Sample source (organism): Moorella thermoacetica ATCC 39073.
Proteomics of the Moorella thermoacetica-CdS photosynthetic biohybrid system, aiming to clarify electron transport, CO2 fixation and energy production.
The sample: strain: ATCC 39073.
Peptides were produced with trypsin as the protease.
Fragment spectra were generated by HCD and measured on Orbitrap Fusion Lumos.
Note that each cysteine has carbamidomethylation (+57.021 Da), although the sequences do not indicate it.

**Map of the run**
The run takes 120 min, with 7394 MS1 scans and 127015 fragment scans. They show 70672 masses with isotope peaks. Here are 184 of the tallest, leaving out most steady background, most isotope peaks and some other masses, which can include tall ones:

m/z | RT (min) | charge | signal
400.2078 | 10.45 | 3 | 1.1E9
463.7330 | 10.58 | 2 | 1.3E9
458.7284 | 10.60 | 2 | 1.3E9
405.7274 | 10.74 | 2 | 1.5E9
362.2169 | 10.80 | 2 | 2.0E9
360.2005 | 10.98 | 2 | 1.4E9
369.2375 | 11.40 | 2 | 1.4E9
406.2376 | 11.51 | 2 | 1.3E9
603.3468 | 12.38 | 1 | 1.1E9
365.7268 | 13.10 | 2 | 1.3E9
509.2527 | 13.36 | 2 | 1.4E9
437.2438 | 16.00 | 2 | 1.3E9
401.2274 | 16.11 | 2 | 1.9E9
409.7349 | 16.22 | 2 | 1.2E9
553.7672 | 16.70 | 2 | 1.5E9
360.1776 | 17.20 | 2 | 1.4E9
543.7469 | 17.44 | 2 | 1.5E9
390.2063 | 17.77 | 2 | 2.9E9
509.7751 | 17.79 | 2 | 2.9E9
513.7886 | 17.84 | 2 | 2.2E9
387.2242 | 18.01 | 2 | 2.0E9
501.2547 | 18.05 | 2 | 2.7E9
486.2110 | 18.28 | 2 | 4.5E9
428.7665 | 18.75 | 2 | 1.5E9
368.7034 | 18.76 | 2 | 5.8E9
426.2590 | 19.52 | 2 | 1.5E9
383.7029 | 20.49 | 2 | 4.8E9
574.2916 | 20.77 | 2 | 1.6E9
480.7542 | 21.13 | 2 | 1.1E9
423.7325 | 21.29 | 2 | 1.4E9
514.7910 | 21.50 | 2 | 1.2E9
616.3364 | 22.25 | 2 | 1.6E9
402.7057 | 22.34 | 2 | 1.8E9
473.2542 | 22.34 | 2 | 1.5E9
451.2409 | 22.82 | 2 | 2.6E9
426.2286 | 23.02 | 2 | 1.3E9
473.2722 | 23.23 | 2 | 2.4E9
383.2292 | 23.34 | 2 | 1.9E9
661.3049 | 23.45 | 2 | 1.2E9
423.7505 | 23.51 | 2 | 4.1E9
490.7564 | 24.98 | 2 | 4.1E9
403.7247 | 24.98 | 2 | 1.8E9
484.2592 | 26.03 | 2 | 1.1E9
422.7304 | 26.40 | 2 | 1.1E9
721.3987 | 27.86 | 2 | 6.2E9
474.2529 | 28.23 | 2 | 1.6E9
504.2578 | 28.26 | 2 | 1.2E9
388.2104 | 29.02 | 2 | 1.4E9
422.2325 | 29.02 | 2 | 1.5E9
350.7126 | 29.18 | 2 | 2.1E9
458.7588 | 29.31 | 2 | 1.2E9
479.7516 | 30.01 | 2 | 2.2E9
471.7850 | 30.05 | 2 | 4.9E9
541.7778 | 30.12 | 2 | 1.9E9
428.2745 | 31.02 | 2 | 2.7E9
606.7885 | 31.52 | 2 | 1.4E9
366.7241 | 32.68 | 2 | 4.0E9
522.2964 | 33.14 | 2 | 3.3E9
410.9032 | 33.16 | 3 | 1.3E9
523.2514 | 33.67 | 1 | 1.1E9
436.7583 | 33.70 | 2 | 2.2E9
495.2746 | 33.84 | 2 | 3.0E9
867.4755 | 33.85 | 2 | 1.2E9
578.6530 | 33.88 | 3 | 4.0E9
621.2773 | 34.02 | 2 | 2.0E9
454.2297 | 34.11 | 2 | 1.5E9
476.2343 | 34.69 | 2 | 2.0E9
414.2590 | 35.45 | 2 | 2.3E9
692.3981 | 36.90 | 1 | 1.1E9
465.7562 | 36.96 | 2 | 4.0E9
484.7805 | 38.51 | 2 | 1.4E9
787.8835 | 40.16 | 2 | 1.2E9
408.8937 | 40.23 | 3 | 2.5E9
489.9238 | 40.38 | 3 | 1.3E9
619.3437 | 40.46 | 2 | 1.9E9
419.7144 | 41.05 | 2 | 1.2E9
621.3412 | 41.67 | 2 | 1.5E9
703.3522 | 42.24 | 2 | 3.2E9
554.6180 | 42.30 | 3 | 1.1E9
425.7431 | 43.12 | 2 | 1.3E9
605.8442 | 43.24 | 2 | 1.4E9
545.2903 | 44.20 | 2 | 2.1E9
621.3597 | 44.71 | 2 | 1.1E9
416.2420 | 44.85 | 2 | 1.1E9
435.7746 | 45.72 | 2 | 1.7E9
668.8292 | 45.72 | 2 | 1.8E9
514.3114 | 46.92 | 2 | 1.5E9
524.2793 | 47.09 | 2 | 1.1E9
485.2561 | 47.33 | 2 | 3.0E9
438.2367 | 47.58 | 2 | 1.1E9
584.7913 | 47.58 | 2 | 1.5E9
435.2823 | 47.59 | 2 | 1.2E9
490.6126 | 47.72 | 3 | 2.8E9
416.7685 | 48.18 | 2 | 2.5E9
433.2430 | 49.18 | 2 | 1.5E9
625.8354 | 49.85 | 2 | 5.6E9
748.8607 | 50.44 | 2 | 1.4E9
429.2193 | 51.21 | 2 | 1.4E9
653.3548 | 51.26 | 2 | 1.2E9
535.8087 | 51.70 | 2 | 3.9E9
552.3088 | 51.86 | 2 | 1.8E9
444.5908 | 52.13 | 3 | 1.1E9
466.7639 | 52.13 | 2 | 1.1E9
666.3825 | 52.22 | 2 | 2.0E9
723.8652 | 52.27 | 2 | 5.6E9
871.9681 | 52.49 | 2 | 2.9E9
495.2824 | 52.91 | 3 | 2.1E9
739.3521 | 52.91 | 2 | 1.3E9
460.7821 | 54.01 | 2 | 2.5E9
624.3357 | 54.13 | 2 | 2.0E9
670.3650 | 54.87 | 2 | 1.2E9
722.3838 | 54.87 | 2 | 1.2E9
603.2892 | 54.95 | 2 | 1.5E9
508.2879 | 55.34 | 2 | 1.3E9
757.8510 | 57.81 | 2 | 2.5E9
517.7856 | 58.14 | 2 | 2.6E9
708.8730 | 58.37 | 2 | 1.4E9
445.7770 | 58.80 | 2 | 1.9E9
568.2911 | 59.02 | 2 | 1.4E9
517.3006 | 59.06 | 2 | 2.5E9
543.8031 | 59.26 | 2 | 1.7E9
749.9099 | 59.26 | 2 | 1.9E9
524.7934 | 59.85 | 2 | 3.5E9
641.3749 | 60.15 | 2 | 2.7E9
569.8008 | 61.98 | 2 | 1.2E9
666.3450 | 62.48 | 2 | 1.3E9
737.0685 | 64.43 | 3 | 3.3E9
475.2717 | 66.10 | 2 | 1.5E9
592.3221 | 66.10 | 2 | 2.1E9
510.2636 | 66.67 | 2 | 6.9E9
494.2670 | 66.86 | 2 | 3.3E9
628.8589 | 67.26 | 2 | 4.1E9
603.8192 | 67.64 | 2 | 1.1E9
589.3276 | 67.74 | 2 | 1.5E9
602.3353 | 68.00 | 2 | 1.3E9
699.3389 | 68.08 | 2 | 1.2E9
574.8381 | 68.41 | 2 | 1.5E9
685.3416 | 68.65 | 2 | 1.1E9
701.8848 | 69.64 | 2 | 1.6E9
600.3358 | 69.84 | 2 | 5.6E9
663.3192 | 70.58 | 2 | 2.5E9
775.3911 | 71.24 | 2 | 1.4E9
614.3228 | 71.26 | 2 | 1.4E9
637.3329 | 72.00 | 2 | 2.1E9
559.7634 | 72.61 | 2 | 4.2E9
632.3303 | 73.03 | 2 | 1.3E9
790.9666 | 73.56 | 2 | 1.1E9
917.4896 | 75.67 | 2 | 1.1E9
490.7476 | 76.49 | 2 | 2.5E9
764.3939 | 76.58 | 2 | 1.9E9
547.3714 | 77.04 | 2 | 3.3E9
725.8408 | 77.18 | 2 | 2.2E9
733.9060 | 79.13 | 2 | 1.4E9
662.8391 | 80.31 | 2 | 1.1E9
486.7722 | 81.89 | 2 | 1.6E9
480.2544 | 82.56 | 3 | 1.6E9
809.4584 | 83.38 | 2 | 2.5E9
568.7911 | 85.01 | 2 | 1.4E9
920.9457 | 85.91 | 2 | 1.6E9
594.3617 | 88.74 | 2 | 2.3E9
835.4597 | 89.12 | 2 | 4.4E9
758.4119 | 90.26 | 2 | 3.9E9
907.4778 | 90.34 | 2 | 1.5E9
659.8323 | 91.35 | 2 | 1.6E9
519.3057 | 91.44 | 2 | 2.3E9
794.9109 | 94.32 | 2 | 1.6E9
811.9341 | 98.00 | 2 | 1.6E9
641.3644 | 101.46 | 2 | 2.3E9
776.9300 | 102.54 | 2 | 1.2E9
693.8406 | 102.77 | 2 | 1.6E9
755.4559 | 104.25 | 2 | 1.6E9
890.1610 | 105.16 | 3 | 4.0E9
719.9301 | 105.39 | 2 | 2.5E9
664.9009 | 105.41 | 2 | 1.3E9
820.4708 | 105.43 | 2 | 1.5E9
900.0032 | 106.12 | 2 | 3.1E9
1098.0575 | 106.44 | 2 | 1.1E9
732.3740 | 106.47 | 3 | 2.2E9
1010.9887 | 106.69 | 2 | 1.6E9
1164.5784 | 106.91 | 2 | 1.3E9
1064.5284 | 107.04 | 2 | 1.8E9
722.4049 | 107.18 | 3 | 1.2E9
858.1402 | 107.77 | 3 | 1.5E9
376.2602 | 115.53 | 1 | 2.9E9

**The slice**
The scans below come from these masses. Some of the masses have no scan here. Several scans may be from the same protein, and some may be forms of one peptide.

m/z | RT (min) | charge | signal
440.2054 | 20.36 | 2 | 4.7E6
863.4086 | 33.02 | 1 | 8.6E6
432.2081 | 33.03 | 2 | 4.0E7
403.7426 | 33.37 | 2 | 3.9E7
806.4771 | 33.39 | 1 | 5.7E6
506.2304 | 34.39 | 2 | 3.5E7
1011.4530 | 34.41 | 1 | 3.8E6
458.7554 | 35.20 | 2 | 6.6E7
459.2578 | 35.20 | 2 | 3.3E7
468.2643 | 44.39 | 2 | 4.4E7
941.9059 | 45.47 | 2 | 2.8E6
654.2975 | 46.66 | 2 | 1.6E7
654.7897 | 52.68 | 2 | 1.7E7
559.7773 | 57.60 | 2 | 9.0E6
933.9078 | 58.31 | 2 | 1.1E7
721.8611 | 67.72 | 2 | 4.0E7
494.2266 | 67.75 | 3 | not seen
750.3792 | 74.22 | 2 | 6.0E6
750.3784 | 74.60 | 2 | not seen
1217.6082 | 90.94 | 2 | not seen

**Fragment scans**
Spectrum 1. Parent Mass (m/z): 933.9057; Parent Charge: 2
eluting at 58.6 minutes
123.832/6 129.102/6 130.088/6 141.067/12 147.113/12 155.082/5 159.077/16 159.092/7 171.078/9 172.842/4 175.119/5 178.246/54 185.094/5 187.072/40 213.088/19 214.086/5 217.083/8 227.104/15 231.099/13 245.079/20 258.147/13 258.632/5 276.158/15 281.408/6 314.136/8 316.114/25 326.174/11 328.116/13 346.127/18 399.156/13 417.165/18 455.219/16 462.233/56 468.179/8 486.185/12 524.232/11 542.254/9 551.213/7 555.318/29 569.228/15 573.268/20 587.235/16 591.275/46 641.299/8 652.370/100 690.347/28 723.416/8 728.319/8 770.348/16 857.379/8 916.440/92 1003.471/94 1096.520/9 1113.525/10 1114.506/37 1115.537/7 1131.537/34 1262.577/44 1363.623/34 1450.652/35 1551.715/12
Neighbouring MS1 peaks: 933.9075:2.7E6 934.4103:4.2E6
Best match: ADETSTMQSPEVEWEK
How sure: firm
Protein: SLH domain-containing protein (Moth_2145, Q2RGK4)
Ions assigned: {"y1-H2O": 129.102, "y1-NH3": 130.088, "y1": 147.113, "a2": 159.077, "imm(W)": 159.092, "int SP": 185.094, "b2": 187.072, "int ET-H2O": 213.088, "int DE-CO": 217.083, "int PE": 227.104, "int ET": 231.099, "int DE": 245.079, "y2-H2O": 258.147, "y2": 276.158, "int SPE": 314.136, "b3": 316.114, "int PEV": 326.174, "int DET-H2O": 328.116, "int DET": 346.127, "b4-H2O": 399.156, "b4": 417.165, "y3": 462.233, "b5-H2O": 486.185, "y4-H2O": 573.268, "b6-H2O": 587.235, "y4": 591.275, "y5": 690.347, "y7": 916.440, "y8": 1003.471, "y9-H2O": 1113.525, "y9-NH3": 1114.506, "y9": 1131.537, "y10": 1262.577, "y11": 1363.623, "y12": 1450.652, "y13": 1551.715}

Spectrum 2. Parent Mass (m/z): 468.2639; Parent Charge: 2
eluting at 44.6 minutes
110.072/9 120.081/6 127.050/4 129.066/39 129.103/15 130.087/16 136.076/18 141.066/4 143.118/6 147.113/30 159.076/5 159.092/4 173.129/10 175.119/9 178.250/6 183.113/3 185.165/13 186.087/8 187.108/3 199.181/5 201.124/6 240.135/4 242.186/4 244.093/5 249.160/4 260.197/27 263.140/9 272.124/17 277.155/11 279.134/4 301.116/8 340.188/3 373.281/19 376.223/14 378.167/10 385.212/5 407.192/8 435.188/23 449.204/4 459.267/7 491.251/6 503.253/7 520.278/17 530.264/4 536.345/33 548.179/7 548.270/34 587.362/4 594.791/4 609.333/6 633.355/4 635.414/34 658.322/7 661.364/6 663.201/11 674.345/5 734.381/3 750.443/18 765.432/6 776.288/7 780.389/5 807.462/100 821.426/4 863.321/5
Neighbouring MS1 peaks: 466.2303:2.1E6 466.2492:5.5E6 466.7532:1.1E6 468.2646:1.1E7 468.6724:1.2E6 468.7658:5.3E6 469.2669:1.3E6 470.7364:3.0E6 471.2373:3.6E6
Best match: GAGDVYLIK
How sure: firm
Protein: SLH domain-containing protein (Moth_2145, Q2RGK4)
Ions assigned: {"b2": 129.066, "y1-H2O": 129.103, "y1-NH3": 130.087, "imm(Y)": 136.076, "y1": 147.113, "b3": 186.087, "y2-H2O": 242.186, "int AGD": 244.093, "int YL-CO": 249.160, "y2": 260.197, "int VY": 263.140, "int GDV": 272.124, "int YL": 277.155, "b4": 301.116, "y3": 373.281, "int VYL": 376.223, "int DVY": 378.167, "int GDVY": 435.188, "int DVYL": 491.251, "y4": 536.345, "y5": 635.414, "b7-H2O": 658.322, "y6": 750.443, "y7": 807.462}

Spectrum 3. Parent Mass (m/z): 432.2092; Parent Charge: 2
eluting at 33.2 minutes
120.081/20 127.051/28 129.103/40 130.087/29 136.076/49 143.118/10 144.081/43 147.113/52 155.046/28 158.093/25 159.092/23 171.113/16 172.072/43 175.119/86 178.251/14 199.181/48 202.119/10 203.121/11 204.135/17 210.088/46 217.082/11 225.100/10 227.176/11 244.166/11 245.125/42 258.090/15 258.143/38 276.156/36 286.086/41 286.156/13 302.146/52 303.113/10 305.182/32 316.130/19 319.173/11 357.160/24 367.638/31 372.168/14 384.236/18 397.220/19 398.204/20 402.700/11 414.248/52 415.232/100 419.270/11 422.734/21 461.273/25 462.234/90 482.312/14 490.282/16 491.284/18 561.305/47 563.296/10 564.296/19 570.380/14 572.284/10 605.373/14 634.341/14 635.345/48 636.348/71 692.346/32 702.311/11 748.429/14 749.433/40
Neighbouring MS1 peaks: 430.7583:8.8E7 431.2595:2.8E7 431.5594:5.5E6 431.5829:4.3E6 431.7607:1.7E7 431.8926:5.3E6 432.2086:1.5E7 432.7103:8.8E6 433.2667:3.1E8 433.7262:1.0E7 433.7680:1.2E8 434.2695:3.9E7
Best match: GNMVWEK
How sure: firm
Protein: SLH domain-containing protein (Moth_2145, Q2RGK4)
Ions assigned: {"y1-H2O": 129.103, "y1-NH3": 130.087, "y1": 147.113, "b2-NH3": 155.046, "imm(W)": 159.092, "b2": 172.072, "y2-H2O": 258.143, "y2": 276.156, "b3-NH3": 286.086, "b3": 303.113, "y3": 462.234, "y4": 561.305, "y5": 692.346}

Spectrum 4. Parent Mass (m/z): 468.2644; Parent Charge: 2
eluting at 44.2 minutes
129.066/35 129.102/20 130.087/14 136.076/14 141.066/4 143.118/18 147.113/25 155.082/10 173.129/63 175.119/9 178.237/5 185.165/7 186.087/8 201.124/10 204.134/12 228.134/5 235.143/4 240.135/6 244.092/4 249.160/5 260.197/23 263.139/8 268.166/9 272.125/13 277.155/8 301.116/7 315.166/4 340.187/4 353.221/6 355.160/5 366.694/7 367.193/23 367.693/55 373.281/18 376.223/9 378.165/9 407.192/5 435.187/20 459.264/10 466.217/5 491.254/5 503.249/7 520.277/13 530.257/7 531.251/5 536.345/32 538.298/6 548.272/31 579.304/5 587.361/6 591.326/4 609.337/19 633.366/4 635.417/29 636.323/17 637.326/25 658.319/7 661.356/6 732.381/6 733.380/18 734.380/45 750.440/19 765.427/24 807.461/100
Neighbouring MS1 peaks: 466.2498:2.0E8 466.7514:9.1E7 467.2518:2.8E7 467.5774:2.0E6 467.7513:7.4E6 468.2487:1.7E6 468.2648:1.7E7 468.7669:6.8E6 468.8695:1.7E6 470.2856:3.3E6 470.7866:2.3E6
Same precursor as scan 2 and at about the same time. The peaks in common include that scan's b4, y1, y2, y3, y4, y5, y6 and y7.
Best match: GAGDVYLIK
How sure: firm
Protein: SLH domain-containing protein (Moth_2145, Q2RGK4)
Ions assigned: {"b2": 129.066, "y1-H2O": 129.102, "y1-NH3": 130.087, "imm(Y)": 136.076, "y1": 147.113, "b3": 186.087, "int AGD": 244.092, "y2": 260.197, "int GDV": 272.125, "b4": 301.116, "y3": 373.281, "int VYL": 376.223, "int DVY": 378.165, "int GDVY": 435.187, "int DVYL": 491.254, "y4": 536.345, "y5": 635.417, "b7-H2O": 658.319, "y6": 750.440, "y7": 807.461}

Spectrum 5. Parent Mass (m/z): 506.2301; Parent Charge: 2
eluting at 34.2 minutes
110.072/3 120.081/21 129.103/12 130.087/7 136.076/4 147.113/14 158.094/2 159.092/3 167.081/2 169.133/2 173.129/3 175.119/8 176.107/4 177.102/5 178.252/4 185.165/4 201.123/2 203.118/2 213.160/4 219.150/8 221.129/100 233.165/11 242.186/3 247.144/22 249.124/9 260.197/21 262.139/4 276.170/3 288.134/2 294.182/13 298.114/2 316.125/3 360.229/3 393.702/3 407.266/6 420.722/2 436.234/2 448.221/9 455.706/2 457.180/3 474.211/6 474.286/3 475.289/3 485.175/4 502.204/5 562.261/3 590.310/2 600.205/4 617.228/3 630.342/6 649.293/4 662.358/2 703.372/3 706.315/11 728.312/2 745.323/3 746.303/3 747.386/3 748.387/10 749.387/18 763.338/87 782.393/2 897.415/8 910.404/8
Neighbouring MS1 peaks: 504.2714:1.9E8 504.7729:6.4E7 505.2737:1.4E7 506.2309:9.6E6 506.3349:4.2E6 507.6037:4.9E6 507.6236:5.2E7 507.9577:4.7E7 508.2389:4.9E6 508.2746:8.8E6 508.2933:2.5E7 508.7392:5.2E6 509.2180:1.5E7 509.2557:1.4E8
Best match: TFGGSNWDK
How sure: firm
Protein: SLH domain-containing protein (Moth_2145, Q2RGK4)
Ions assigned: {"imm(F)": 120.081, "y1-H2O": 129.103, "y1-NH3": 130.087, "y1": 147.113, "imm(W)": 159.092, "a2": 221.129, "b2": 249.124, "y2": 262.139, "b3-H2O": 288.134, "int GGSN": 316.125, "y3": 448.221, "y8++": 455.706, "y4": 562.261, "y5": 649.293, "y6": 706.315, "y7-H2O": 745.323, "y7-NH3": 746.303, "y7": 763.338, "y8": 910.404}

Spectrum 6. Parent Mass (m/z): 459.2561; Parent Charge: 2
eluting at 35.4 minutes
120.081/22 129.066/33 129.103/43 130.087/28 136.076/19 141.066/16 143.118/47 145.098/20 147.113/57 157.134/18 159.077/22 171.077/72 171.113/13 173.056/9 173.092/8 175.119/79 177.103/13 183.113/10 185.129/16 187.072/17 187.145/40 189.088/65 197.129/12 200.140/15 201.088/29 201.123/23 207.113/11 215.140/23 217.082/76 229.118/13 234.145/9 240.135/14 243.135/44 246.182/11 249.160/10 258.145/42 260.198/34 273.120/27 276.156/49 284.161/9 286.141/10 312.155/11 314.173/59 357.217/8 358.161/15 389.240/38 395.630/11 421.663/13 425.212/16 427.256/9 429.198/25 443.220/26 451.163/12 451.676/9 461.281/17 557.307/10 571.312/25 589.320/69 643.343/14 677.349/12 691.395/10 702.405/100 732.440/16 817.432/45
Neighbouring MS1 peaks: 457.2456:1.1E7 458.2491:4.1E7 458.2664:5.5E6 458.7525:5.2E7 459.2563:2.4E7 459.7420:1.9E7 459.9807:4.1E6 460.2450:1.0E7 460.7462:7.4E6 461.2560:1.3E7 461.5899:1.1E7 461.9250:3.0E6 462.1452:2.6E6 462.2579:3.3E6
Best match: GEELIEVK selected as M+1
How sure: fair
Protein: SLH domain-containing protein (Moth_2145, Q2RGK4), if the peptide is right
Ions assigned: {"y1-H2O": 129.103, "y1-NH3": 130.087, "y1": 147.113, "a2": 159.077, "b2": 187.072, "y2": 246.182, "y3-H2O": 357.217, "b4": 429.198}

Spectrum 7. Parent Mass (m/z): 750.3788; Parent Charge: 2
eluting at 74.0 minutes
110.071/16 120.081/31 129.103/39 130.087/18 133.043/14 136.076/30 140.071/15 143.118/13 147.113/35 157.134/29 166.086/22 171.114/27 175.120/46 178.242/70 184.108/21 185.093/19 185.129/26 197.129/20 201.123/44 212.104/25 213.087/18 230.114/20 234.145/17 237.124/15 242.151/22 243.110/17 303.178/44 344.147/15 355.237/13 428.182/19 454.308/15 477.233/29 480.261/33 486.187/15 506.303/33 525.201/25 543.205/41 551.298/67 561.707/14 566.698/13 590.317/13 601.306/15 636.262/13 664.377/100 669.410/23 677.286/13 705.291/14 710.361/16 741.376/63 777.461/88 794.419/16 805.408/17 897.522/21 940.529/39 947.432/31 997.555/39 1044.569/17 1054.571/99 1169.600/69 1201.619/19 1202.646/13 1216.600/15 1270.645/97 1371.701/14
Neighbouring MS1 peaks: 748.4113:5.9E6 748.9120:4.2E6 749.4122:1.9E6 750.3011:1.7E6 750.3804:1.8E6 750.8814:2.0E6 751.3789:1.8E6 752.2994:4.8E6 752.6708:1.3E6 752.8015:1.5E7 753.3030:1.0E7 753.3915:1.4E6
Best match: QTTDGGYIIAGFTR
How sure: firm
Protein: SLH domain-containing protein (Moth_2145, Q2RGK4)
Ions assigned: {"imm(F)": 120.081, "imm(Y)": 136.076, "int IA-CO": 157.134, "y1": 175.120, "int IA": 185.129, "b2-H2O": 212.104, "b2-NH3": 213.087, "b2": 230.114, "int IAG": 242.151, "int IIAG": 355.237, "b4-H2O": 428.182, "y4": 480.261, "b5-NH3": 486.187, "b6-NH3": 543.205, "y5": 551.298, "y6": 664.377, "b7-H2O": 705.291, "precursor-H2O++": 741.376, "y7": 777.461, "y8": 940.529, "y9": 997.555, "y10": 1054.571, "y11": 1169.600, "y12": 1270.645, "y13": 1371.701}

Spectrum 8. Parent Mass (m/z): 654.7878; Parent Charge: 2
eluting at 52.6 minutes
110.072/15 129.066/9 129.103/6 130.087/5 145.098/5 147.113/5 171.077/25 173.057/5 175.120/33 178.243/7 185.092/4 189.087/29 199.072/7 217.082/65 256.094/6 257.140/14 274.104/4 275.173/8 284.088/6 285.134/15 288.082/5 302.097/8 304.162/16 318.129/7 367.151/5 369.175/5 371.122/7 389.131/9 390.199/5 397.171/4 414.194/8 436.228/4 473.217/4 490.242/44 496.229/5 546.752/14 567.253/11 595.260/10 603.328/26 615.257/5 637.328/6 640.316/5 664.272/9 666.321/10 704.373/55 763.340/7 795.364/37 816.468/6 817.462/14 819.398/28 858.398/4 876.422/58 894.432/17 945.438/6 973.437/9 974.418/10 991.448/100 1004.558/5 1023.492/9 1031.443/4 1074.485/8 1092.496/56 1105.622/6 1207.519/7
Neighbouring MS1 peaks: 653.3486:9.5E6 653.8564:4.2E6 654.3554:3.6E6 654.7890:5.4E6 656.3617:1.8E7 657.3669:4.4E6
Best match: TDTN(deam)GDTLWER
How sure: firm
Protein: SLH domain-containing protein (Moth_2145, Q2RGK4)
Ions assigned: {"int N(deam)G": 173.057, "y1": 175.120, "a2": 189.087, "b2-H2O": 199.072, "b2": 217.082, "int TN(deam)G-H2O": 256.094, "int TN(deam)G": 274.104, "int N(deam)GD": 288.082, "y2": 304.162, "b3": 318.129, "int DTN(deam)G": 389.131, "y3-NH3": 473.217, "y3": 490.242, "y8++": 496.229, "y9++": 546.752, "y10-H2O++": 595.260, "y4": 603.328, "y5": 704.373, "y6": 819.398, "y7": 876.422, "y8-H2O": 973.437, "y8-NH3": 974.418, "y8": 991.448, "y9-H2O": 1074.485, "y9": 1092.496, "y10": 1207.519}

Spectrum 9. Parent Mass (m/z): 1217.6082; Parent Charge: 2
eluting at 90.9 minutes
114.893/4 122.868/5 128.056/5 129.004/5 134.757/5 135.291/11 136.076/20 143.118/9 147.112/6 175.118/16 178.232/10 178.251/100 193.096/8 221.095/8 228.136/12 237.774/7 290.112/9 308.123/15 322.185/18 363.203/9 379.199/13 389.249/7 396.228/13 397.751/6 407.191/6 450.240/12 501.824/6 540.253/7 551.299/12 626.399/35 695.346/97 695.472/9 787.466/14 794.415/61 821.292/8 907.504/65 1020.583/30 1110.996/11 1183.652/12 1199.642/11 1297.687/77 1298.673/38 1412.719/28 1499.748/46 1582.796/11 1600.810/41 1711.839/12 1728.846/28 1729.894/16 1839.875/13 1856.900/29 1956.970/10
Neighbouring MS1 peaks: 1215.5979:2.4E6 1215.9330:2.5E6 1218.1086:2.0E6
Best match: GIGYSVQQTSDGGYIIVGSTQFR selected as M+1
How sure: firm
Protein: SLH domain-containing protein (Moth_2145, Q2RGK4)
Ions assigned: {"imm(Y)": 136.076, "a2": 143.118, "y1": 175.118, "b3": 228.136, "int GYS-H2O": 290.112, "int GYS": 308.123, "y2": 322.185, "int GYSV": 407.191, "y3": 450.240, "y4": 551.299, "y6": 695.346, "y7": 794.415, "y8": 907.504, "y9": 1020.583, "y10": 1183.652, "y12": 1297.687, "y13": 1412.719, "y14": 1499.748, "y15-H2O": 1582.796, "y15": 1600.810, "y16-NH3": 1711.839, "y16": 1728.846, "y17-NH3": 1839.875, "y17": 1856.900}

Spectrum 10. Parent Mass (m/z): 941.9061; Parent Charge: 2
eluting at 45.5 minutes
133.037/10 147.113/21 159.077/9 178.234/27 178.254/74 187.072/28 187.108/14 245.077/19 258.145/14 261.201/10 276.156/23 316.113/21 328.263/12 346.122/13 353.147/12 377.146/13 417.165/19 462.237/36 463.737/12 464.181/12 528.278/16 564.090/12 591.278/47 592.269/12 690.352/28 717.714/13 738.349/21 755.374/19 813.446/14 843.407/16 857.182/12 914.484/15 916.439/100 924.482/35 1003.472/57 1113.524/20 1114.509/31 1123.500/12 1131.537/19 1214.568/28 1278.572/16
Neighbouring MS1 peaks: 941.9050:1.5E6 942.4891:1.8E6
Relative to scan 1, this peptide measures about 16.00 Da heavier. The peaks in common include that scan's y1, y2, y3, y4, y5, y7, y8 and y9. Shifted by that mass: scan 1's y10 to 1278.572.
Best match: ADETSTM(ox)QSPEVEWEK
How sure: firm
Protein: SLH domain-containing protein (Moth_2145, Q2RGK4)
Ions assigned: {"y1": 147.113, "a2": 159.077, "b2": 187.072, "int DE": 245.077, "y2-H2O": 258.145, "y2": 276.156, "b3": 316.113, "b4": 417.165, "y3": 462.237, "int STM(ox)Q": 464.181, "y4": 591.278, "y5": 690.352, "y7": 916.439, "y8": 1003.472, "y9-H2O": 1113.524, "y9-NH3": 1114.509, "y9": 1131.537, "y10-CH4SO": 1214.568, "y10": 1278.572}

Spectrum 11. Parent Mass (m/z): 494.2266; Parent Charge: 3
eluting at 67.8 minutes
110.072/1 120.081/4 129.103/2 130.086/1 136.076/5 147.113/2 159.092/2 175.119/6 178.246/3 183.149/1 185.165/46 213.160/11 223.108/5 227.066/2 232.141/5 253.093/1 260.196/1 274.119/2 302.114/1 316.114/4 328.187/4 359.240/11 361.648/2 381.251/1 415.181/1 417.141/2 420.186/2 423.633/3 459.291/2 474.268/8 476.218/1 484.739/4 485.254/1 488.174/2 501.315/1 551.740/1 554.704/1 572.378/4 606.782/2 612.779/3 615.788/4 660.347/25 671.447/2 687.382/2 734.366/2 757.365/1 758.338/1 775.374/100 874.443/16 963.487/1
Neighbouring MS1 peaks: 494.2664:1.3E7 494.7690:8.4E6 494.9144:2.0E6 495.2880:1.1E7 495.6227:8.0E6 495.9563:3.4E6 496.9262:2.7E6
Best match: SYGVGNDDVYLIK and a calcium ion in place of two protons (+37.947 Da), position not fixed by the fragments
How sure: tentative
Protein: SLH domain-containing protein (Moth_2145, Q2RGK4), if the peptide is right
Ions assigned: {"y1-H2O": 129.103, "y1-NH3": 130.086, "imm(Y)": 136.076, "y1": 147.113, "a2": 223.108, "y2": 260.196, "y11-H2O++": 606.782, "y11++": 615.788}

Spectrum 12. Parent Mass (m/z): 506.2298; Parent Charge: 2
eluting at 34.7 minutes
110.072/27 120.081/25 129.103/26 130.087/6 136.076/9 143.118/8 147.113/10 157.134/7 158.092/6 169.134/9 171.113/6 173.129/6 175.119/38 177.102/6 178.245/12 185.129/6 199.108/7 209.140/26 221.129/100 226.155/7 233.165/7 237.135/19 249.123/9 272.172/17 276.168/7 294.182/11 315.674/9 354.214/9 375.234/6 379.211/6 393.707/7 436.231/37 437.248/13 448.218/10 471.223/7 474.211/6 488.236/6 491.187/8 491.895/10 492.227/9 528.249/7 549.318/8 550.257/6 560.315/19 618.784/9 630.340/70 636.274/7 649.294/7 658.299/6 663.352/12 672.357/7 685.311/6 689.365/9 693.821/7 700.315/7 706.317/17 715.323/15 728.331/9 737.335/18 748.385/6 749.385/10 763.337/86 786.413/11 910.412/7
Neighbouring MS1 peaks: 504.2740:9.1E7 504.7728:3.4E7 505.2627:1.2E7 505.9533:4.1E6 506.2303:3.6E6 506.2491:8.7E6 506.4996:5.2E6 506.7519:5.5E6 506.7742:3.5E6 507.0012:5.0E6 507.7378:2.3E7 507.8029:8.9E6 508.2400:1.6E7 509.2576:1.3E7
The same precursor as scan 5 and at about the same time. Recurring here: scan 5's b2, y1, y3, y5, y6, y7 and y8.
Best match: TFGGSNWDK
How sure: firm
Protein: SLH domain-containing protein (Moth_2145, Q2RGK4)
Ions assigned: {"imm(F)": 120.081, "y1-H2O": 129.103, "y1-NH3": 130.087, "y1": 147.113, "a2": 221.129, "b2": 249.123, "y3": 448.218, "y5": 649.294, "y6": 706.317, "y7": 763.337, "y8": 910.412}

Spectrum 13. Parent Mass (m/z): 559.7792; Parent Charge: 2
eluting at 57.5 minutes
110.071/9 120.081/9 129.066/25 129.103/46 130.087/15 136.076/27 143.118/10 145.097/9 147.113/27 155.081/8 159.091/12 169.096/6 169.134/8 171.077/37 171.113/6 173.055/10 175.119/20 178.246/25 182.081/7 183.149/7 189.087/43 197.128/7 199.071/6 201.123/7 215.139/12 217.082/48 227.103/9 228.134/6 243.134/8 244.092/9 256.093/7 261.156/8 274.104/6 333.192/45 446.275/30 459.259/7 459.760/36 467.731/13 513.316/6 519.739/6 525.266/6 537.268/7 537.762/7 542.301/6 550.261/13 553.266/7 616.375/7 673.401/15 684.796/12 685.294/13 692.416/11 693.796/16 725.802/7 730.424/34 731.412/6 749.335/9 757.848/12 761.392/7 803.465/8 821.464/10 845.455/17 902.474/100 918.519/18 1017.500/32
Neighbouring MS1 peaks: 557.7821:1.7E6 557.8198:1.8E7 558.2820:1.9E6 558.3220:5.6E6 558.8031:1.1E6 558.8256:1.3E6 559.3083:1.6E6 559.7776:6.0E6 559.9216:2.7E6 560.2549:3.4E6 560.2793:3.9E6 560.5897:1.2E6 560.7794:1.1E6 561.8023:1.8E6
Best match: TDGDGNLLWK
How sure: firm
Protein: SLH domain-containing protein (Moth_2145, Q2RGK4)
Ions assigned: {"y1-H2O": 129.103, "y1-NH3": 130.087, "y1": 147.113, "imm(W)": 159.091, "int DG": 173.055, "a2": 189.087, "b2-H2O": 199.071, "b2": 217.082, "int NL": 228.134, "b3-H2O": 256.093, "b3": 274.104, "y2": 333.192, "y3": 446.275, "y5": 673.401, "y6": 730.424, "y7": 845.455, "y8": 902.474, "y9": 1017.500}

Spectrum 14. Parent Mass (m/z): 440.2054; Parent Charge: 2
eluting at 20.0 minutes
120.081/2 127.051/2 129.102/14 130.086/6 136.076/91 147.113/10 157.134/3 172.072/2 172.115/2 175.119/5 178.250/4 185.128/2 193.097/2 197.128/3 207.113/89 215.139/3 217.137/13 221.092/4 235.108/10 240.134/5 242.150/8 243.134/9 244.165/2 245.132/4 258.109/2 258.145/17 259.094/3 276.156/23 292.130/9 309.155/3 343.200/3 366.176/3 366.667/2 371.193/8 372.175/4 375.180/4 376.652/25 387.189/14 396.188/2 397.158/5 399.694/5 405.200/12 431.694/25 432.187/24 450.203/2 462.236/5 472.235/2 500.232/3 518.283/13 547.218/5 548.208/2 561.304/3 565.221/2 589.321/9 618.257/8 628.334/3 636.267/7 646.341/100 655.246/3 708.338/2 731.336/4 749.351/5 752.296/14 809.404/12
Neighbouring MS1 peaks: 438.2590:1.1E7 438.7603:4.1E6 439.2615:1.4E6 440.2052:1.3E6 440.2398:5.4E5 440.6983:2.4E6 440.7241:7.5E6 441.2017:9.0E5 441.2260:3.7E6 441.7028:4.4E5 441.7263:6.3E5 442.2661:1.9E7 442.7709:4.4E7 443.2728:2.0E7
Relative to scan 3, this peptide measures about 15.99 Da heavier. Shared peaks include scan 3's b2, y1, y2, y3 and y4. Moved by the same mass: scan 3's y5 to 708.338.
Best match: GNM(ox)VWEK
How sure: good
Protein: SLH domain-containing protein (Moth_2145, Q2RGK4)
Ions assigned: {"y1-H2O": 129.102, "y1-NH3": 130.086, "y1": 147.113, "b2": 172.072, "y2-H2O": 258.145, "y2": 276.156, "precursor-NH3++": 431.694, "y3": 462.236, "y4": 561.304, "y5": 708.338}
Probably mixed in: AYGALEEK, 2+, precursor 440.72. Ions: b2 235.108, b3 292.130, y3 405.200, y4 518.283, y5 589.321, y6 646.341, y7 809.404

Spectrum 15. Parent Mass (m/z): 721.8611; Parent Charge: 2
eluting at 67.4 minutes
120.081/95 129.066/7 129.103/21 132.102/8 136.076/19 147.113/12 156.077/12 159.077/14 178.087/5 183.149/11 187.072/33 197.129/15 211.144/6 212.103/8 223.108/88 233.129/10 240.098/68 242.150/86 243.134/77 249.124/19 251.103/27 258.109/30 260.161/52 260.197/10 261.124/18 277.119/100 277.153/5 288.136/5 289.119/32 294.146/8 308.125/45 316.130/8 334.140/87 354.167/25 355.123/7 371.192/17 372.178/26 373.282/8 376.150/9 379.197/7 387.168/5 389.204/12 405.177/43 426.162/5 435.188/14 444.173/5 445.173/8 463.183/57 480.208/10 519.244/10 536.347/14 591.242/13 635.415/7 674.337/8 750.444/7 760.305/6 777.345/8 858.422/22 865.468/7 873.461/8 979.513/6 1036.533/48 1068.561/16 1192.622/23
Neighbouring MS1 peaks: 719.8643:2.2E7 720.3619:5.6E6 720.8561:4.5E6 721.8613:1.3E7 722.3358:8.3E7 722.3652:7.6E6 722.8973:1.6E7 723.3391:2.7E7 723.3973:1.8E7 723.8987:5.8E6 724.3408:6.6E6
Best match: SYGVGNDDVYLIK
How sure: firm
Protein: SLH domain-containing protein (Moth_2145, Q2RGK4)
Ions assigned: {"y1-H2O": 129.103, "imm(Y)": 136.076, "y1": 147.113, "a2": 223.108, "b2": 251.103, "y2": 260.197, "b3": 308.125, "y3": 373.282, "int NDDV": 444.173, "y4": 536.347, "y5": 635.415, "y6": 750.444, "y7": 865.468, "y8": 979.513, "y9": 1036.533, "y11": 1192.622}

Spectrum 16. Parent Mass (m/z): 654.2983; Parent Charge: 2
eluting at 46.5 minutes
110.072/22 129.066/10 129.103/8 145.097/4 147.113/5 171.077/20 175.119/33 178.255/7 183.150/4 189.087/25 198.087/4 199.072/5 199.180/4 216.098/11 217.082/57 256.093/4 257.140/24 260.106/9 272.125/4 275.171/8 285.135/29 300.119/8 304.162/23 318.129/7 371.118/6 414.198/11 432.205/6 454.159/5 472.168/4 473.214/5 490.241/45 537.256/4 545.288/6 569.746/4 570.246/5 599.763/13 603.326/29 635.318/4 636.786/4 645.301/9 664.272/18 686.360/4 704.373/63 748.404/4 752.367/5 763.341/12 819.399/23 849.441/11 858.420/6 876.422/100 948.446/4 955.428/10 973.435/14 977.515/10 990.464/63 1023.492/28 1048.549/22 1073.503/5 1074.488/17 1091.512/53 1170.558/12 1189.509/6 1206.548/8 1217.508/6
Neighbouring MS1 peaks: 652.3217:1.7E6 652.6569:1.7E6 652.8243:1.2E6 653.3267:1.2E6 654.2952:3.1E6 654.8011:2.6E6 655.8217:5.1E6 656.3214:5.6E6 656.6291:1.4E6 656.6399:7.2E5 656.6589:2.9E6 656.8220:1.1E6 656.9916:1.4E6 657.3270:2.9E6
Relative to scan 8, this peptide measures about 0.98 Da lighter. Shared peaks include scan 8's b3, y1, y2, y3, y4, y5, y6 and y7. Moved by the same mass: scan 8's y8 to 990.464, y9 to 1091.512, y10 to 1206.548.
Best match: TDTNGDTLWER
How sure: firm
Protein: SLH domain-containing protein (Moth_2145, Q2RGK4)
Ions assigned: {"y1": 175.119, "a2": 189.087, "int TN-H2O": 198.087, "b2-H2O": 199.072, "int TN": 216.098, "b2": 217.082, "b3-H2O": 300.119, "y2": 304.162, "b3": 318.129, "b5-NH3": 472.168, "y3-NH3": 473.214, "y3": 490.241, "y9-H2O++": 537.256, "y4": 603.326, "y5-H2O": 686.360, "y5": 704.373, "y6": 819.399, "y7": 876.422, "y8-NH3": 973.435, "y8": 990.464, "y9-H2O": 1073.503, "y9-NH3": 1074.488, "y9": 1091.512, "y10-NH3": 1189.509, "y10": 1206.548}

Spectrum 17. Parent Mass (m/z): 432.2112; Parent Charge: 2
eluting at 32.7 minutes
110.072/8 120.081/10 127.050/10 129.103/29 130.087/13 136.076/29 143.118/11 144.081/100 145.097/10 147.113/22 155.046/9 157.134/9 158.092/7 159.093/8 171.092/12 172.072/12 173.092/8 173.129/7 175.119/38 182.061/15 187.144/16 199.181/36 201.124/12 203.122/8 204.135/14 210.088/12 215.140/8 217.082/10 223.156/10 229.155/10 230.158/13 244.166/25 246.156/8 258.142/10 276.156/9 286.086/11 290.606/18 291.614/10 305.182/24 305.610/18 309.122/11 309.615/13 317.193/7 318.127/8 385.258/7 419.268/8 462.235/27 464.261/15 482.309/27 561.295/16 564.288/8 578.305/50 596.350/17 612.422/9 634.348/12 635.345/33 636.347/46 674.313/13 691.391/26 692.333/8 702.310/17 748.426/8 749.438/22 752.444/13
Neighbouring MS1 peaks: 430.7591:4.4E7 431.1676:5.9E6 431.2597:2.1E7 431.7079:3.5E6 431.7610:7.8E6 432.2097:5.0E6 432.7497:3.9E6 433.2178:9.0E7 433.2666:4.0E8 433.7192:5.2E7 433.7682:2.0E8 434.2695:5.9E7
The same precursor as scan 3 and at about the same time. The peaks in common include that scan's b2, y1, y2 and y3.
Best match: GNMVWEK
How sure: good
Protein: SLH domain-containing protein (Moth_2145, Q2RGK4)
Ions assigned: {"y1-H2O": 129.103, "y1-NH3": 130.087, "y1": 147.113, "b2-NH3": 155.046, "imm(W)": 159.093, "b2": 172.072, "y2-H2O": 258.142, "y2": 276.156, "b3-NH3": 286.086, "y3": 462.235}
Probably mixed in: ATINFAAR, 2+, precursor 432.24. Ions: b2 173.092, y1 175.119, y2 246.156, y3 317.193, y4 464.261, y5 578.305, y6 691.391

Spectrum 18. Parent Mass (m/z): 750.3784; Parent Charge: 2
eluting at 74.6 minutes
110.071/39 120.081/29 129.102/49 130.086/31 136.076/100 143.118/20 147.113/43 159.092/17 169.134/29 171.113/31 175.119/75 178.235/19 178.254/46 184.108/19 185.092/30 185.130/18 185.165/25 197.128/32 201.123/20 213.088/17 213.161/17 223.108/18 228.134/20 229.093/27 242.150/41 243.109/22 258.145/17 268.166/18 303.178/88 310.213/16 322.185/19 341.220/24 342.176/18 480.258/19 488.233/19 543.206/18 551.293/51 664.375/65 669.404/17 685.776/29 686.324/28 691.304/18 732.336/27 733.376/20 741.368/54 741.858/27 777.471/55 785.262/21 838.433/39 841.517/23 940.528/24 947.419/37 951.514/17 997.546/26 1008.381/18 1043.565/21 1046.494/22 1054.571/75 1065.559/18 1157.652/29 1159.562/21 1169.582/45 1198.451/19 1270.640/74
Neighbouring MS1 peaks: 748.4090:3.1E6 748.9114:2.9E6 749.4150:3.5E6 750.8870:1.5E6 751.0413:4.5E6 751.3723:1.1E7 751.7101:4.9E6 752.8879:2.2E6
Same precursor as scan 7. Shared peaks include scan 7's y5, y6, y7, y8, y9, y10, y11 and y12.
Best match: QTTDGGYIIAGFTR
How sure: firm
Protein: SLH domain-containing protein (Moth_2145, Q2RGK4)
Ions assigned: {"imm(F)": 120.081, "imm(Y)": 136.076, "y1": 175.119, "b2-NH3": 213.088, "int IAG": 242.150, "y4": 480.258, "b6-NH3": 543.206, "y5": 551.293, "y6": 664.375, "precursor-H2O++": 741.368, "precursor-NH3++": 741.858, "y7": 777.471, "y8": 940.528, "y9": 997.546, "y10": 1054.571, "y11": 1169.582, "y12": 1270.640}

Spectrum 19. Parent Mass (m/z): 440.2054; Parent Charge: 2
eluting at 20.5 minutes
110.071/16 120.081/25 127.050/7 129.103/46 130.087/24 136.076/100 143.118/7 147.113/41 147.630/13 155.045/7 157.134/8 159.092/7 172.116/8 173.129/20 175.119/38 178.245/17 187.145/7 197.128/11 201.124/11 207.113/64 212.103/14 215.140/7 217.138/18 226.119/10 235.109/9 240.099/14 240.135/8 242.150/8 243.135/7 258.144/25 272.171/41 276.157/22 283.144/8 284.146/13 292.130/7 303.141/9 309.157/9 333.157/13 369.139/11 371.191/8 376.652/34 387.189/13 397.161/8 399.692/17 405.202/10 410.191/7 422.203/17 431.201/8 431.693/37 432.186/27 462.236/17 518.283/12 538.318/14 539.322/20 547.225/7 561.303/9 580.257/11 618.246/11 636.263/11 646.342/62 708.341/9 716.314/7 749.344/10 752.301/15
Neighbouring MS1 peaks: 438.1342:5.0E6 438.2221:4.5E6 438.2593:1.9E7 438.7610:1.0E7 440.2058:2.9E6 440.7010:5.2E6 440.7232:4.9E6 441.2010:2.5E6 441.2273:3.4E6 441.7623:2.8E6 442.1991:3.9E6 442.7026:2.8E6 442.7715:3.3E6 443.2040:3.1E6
The same precursor as scan 14 and at about the same time. Shared peaks include scan 14's y1, y2, y3, y4 and y5.
Best match: GNM(ox)VWEK
How sure: firm
Protein: SLH domain-containing protein (Moth_2145, Q2RGK4)
Ions assigned: {"y1-H2O": 129.103, "y1-NH3": 130.087, "y1": 147.113, "b2-NH3": 155.045, "imm(W)": 159.092, "y2-H2O": 258.144, "y2": 276.157, "precursor-H2O++": 431.201, "precursor-NH3++": 431.693, "y3": 462.236, "y4": 561.303, "y5": 708.341}
Probably mixed in: AYGALEEK, 2+, precursor 440.72. Ions: b2 235.109, b3 292.130, y3 405.202, y4 518.283, y6 646.342

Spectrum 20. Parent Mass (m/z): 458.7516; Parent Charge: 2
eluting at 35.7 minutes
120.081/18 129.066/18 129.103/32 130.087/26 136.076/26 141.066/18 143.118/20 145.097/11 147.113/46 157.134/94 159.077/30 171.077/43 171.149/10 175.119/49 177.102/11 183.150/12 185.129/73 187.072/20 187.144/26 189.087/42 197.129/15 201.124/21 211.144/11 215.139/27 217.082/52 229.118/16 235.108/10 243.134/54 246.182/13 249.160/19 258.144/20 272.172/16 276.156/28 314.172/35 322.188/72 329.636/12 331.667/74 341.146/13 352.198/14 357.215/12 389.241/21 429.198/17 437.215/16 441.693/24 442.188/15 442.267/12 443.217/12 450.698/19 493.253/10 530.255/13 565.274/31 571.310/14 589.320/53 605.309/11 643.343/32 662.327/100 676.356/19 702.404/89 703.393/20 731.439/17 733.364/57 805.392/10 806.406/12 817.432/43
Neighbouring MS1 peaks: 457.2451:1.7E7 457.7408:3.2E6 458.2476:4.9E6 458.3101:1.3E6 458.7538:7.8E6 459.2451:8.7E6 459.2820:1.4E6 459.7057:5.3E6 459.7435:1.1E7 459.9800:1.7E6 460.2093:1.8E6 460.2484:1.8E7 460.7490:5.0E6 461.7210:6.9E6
Best match: GEELIEVK
How sure: good
Protein: SLH domain-containing protein (Moth_2145, Q2RGK4)
Ions assigned: {"y1-H2O": 129.103, "y1-NH3": 130.087, "y1": 147.113, "a2": 159.077, "b2": 187.072, "y2": 246.182, "y3-H2O": 357.215, "b4": 429.198}
Probably mixed in: ALAPQDFR, 2+, precursor 459.25. Ions: y1 175.119, b2 185.129, y2 322.188, y3 437.215, y4 565.274, y5 662.327, y6 733.364

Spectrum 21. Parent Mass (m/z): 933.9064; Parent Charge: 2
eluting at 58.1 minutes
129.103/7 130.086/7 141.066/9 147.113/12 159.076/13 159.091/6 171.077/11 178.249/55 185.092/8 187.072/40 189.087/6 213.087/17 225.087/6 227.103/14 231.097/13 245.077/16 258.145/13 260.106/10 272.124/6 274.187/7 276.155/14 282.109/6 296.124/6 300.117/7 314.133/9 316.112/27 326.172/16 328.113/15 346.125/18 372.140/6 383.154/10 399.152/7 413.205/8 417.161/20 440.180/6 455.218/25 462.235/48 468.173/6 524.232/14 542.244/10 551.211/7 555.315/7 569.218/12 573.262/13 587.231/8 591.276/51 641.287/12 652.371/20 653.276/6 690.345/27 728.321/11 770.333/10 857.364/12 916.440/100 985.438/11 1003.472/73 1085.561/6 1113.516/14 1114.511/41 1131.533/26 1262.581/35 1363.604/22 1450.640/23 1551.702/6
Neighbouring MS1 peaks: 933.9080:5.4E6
The same precursor as scan 1 and at about the same time. Shared peaks include that scan's y5, y7, y8, y9, y10, y11, y12 and y13.
Best match: ADETSTMQSPEVEWEK
How sure: firm
Protein: SLH domain-containing protein (Moth_2145, Q2RGK4)
Ions assigned: {"y1-H2O": 129.103, "y1-NH3": 130.086, "y1": 147.113, "a2": 159.076, "imm(W)": 159.091, "int TS-H2O": 171.077, "int SP": 185.092, "b2": 187.072, "int TS": 189.087, "int ET-H2O": 213.087, "int PE": 227.103, "int ET": 231.097, "int DE": 245.077, "y2-H2O": 258.145, "int MQ": 260.106, "y2": 276.155, "int SPE-H2O": 296.124, "int SPE": 314.133, "b3": 316.112, "int PEV": 326.172, "int DET-H2O": 328.113, "int DET": 346.125, "b4-H2O": 399.152, "int SPEV": 413.205, "b4": 417.161, "y3": 462.235, "y4-H2O": 573.262, "b6-H2O": 587.231, "y4": 591.276, "y5": 690.345, "int PEVEWE": 770.333, "y7": 916.440, "y8": 1003.472, "y9-H2O": 1113.516, "y9-NH3": 1114.511, "y9": 1131.533, "y10": 1262.581, "y11": 1363.604, "y12": 1450.640, "y13": 1551.702}

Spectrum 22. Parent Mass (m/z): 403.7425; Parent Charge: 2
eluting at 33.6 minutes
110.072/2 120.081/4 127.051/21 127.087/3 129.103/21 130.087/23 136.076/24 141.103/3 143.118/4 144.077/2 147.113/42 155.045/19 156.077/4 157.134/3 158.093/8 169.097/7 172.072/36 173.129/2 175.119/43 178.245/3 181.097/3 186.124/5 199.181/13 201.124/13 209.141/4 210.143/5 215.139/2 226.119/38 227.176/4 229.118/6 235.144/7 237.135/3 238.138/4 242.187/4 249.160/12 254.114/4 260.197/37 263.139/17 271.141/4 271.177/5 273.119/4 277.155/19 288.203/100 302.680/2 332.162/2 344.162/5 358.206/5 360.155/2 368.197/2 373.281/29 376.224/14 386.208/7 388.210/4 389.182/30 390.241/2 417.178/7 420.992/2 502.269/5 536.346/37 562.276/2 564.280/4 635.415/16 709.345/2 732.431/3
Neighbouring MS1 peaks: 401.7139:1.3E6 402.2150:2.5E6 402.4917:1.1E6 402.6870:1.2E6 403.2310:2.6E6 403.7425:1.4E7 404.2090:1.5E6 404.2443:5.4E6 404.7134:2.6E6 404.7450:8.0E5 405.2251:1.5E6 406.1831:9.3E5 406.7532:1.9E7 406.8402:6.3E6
Best match: GNVYLIK
How sure: firm
Protein: SLH domain-containing protein (Moth_2145, Q2RGK4)
Ions assigned: {"y1-H2O": 129.103, "y1-NH3": 130.087, "imm(Y)": 136.076, "a2": 144.077, "y1": 147.113, "b2-NH3": 155.045, "b2": 172.072, "y2-H2O": 242.187, "b3-NH3": 254.114, "y2": 260.197, "b3": 271.141, "y3": 373.281, "int VYL": 376.224, "int YLI": 390.241, "b4-NH3": 417.178, "y4": 536.346, "y5": 635.415, "y6-NH3": 732.431}

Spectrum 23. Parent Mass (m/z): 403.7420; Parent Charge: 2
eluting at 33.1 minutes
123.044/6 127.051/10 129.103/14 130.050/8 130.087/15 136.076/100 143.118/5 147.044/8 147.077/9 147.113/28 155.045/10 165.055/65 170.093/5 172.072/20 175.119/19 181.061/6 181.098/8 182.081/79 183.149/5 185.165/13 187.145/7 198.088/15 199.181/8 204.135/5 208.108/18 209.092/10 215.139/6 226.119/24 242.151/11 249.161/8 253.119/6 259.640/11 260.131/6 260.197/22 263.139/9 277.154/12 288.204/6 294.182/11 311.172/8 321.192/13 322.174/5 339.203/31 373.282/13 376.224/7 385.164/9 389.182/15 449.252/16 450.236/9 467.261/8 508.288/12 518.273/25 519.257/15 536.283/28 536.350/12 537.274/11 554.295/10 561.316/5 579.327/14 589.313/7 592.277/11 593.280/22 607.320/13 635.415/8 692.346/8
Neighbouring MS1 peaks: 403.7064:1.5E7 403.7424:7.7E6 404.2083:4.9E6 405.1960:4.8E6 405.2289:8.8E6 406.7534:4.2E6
Same precursor as scan 22 and at about the same time. Shared peaks include that scan's b2, y1, y2, y3, y4 and y5.
Best match: GNVYLIK
How sure: firm
Protein: SLH domain-containing protein (Moth_2145, Q2RGK4)
Ions assigned: {"y1-H2O": 129.103, "y1-NH3": 130.087, "imm(Y)": 136.076, "y1": 147.113, "b2-NH3": 155.045, "b2": 172.072, "y2": 260.197, "y3": 373.282, "int VYL": 376.224, "y4": 536.350, "y5": 635.415}

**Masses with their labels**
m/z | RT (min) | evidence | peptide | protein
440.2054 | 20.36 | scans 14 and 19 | GNM(ox)VWEK | SLH domain-containing protein (Q2RGK4)
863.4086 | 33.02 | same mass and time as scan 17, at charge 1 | GNMVWEK | SLH domain-containing protein (Q2RGK4)
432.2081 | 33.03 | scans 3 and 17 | GNMVWEK | SLH domain-containing protein (Q2RGK4)
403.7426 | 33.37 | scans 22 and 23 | GNVYLIK | SLH domain-containing protein (Q2RGK4)
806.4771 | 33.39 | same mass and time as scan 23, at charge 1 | GNVYLIK | SLH domain-containing protein (Q2RGK4)
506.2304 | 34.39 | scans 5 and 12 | TFGGSNWDK | SLH domain-containing protein (Q2RGK4)
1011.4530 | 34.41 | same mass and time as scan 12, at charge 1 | TFGGSNWDK | SLH domain-containing protein (Q2RGK4)
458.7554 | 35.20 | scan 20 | GEELIEVK | SLH domain-containing protein (Q2RGK4)
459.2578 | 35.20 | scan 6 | GEELIEVK selected as M+1 (uncertain) | SLH domain-containing protein (Q2RGK4), if the peptide is right
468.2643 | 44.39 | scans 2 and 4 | GAGDVYLIK | SLH domain-containing protein (Q2RGK4)
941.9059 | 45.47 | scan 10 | ADETSTM(ox)QSPEVEWEK | SLH domain-containing protein (Q2RGK4)
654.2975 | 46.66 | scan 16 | TDTNGDTLWER | SLH domain-containing protein (Q2RGK4)
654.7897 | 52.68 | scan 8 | TDTN(deam)GDTLWER | SLH domain-containing protein (Q2RGK4)
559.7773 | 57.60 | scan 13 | TDGDGNLLWK | SLH domain-containing protein (Q2RGK4)
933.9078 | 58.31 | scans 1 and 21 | ADETSTMQSPEVEWEK | SLH domain-containing protein (Q2RGK4)
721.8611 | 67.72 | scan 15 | SYGVGNDDVYLIK | SLH domain-containing protein (Q2RGK4)
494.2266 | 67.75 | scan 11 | SYGVGNDDVYLIK plus a calcium ion in place of two protons (+37.947 Da), site not determined (only a guess) | SLH domain-containing protein (Q2RGK4), if the peptide is right
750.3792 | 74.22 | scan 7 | QTTDGGYIIAGFTR | SLH domain-containing protein (Q2RGK4)
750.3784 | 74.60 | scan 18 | QTTDGGYIIAGFTR | SLH domain-containing protein (Q2RGK4)
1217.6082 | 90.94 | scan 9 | GIGYSVQQTSDGGYIIVGSTQFR selected as M+1 | SLH domain-containing protein (Q2RGK4)

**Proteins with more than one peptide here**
- Scans 1, 2, 3, 4, 5, 7, 8, 9, 10, 12, 13, 14, 15, 16, 17, 18, 19, 20, 21, 22 and 23: 11 peptides of SLH domain-containing protein (Moth_2145, Q2RGK4). These scans cover residues 29-44, 49-80, 147-154, 236-246, 280-286, 291-306, 312-338 and 383-392 of its 629 residues. Scans 6 and 11 may belong here too.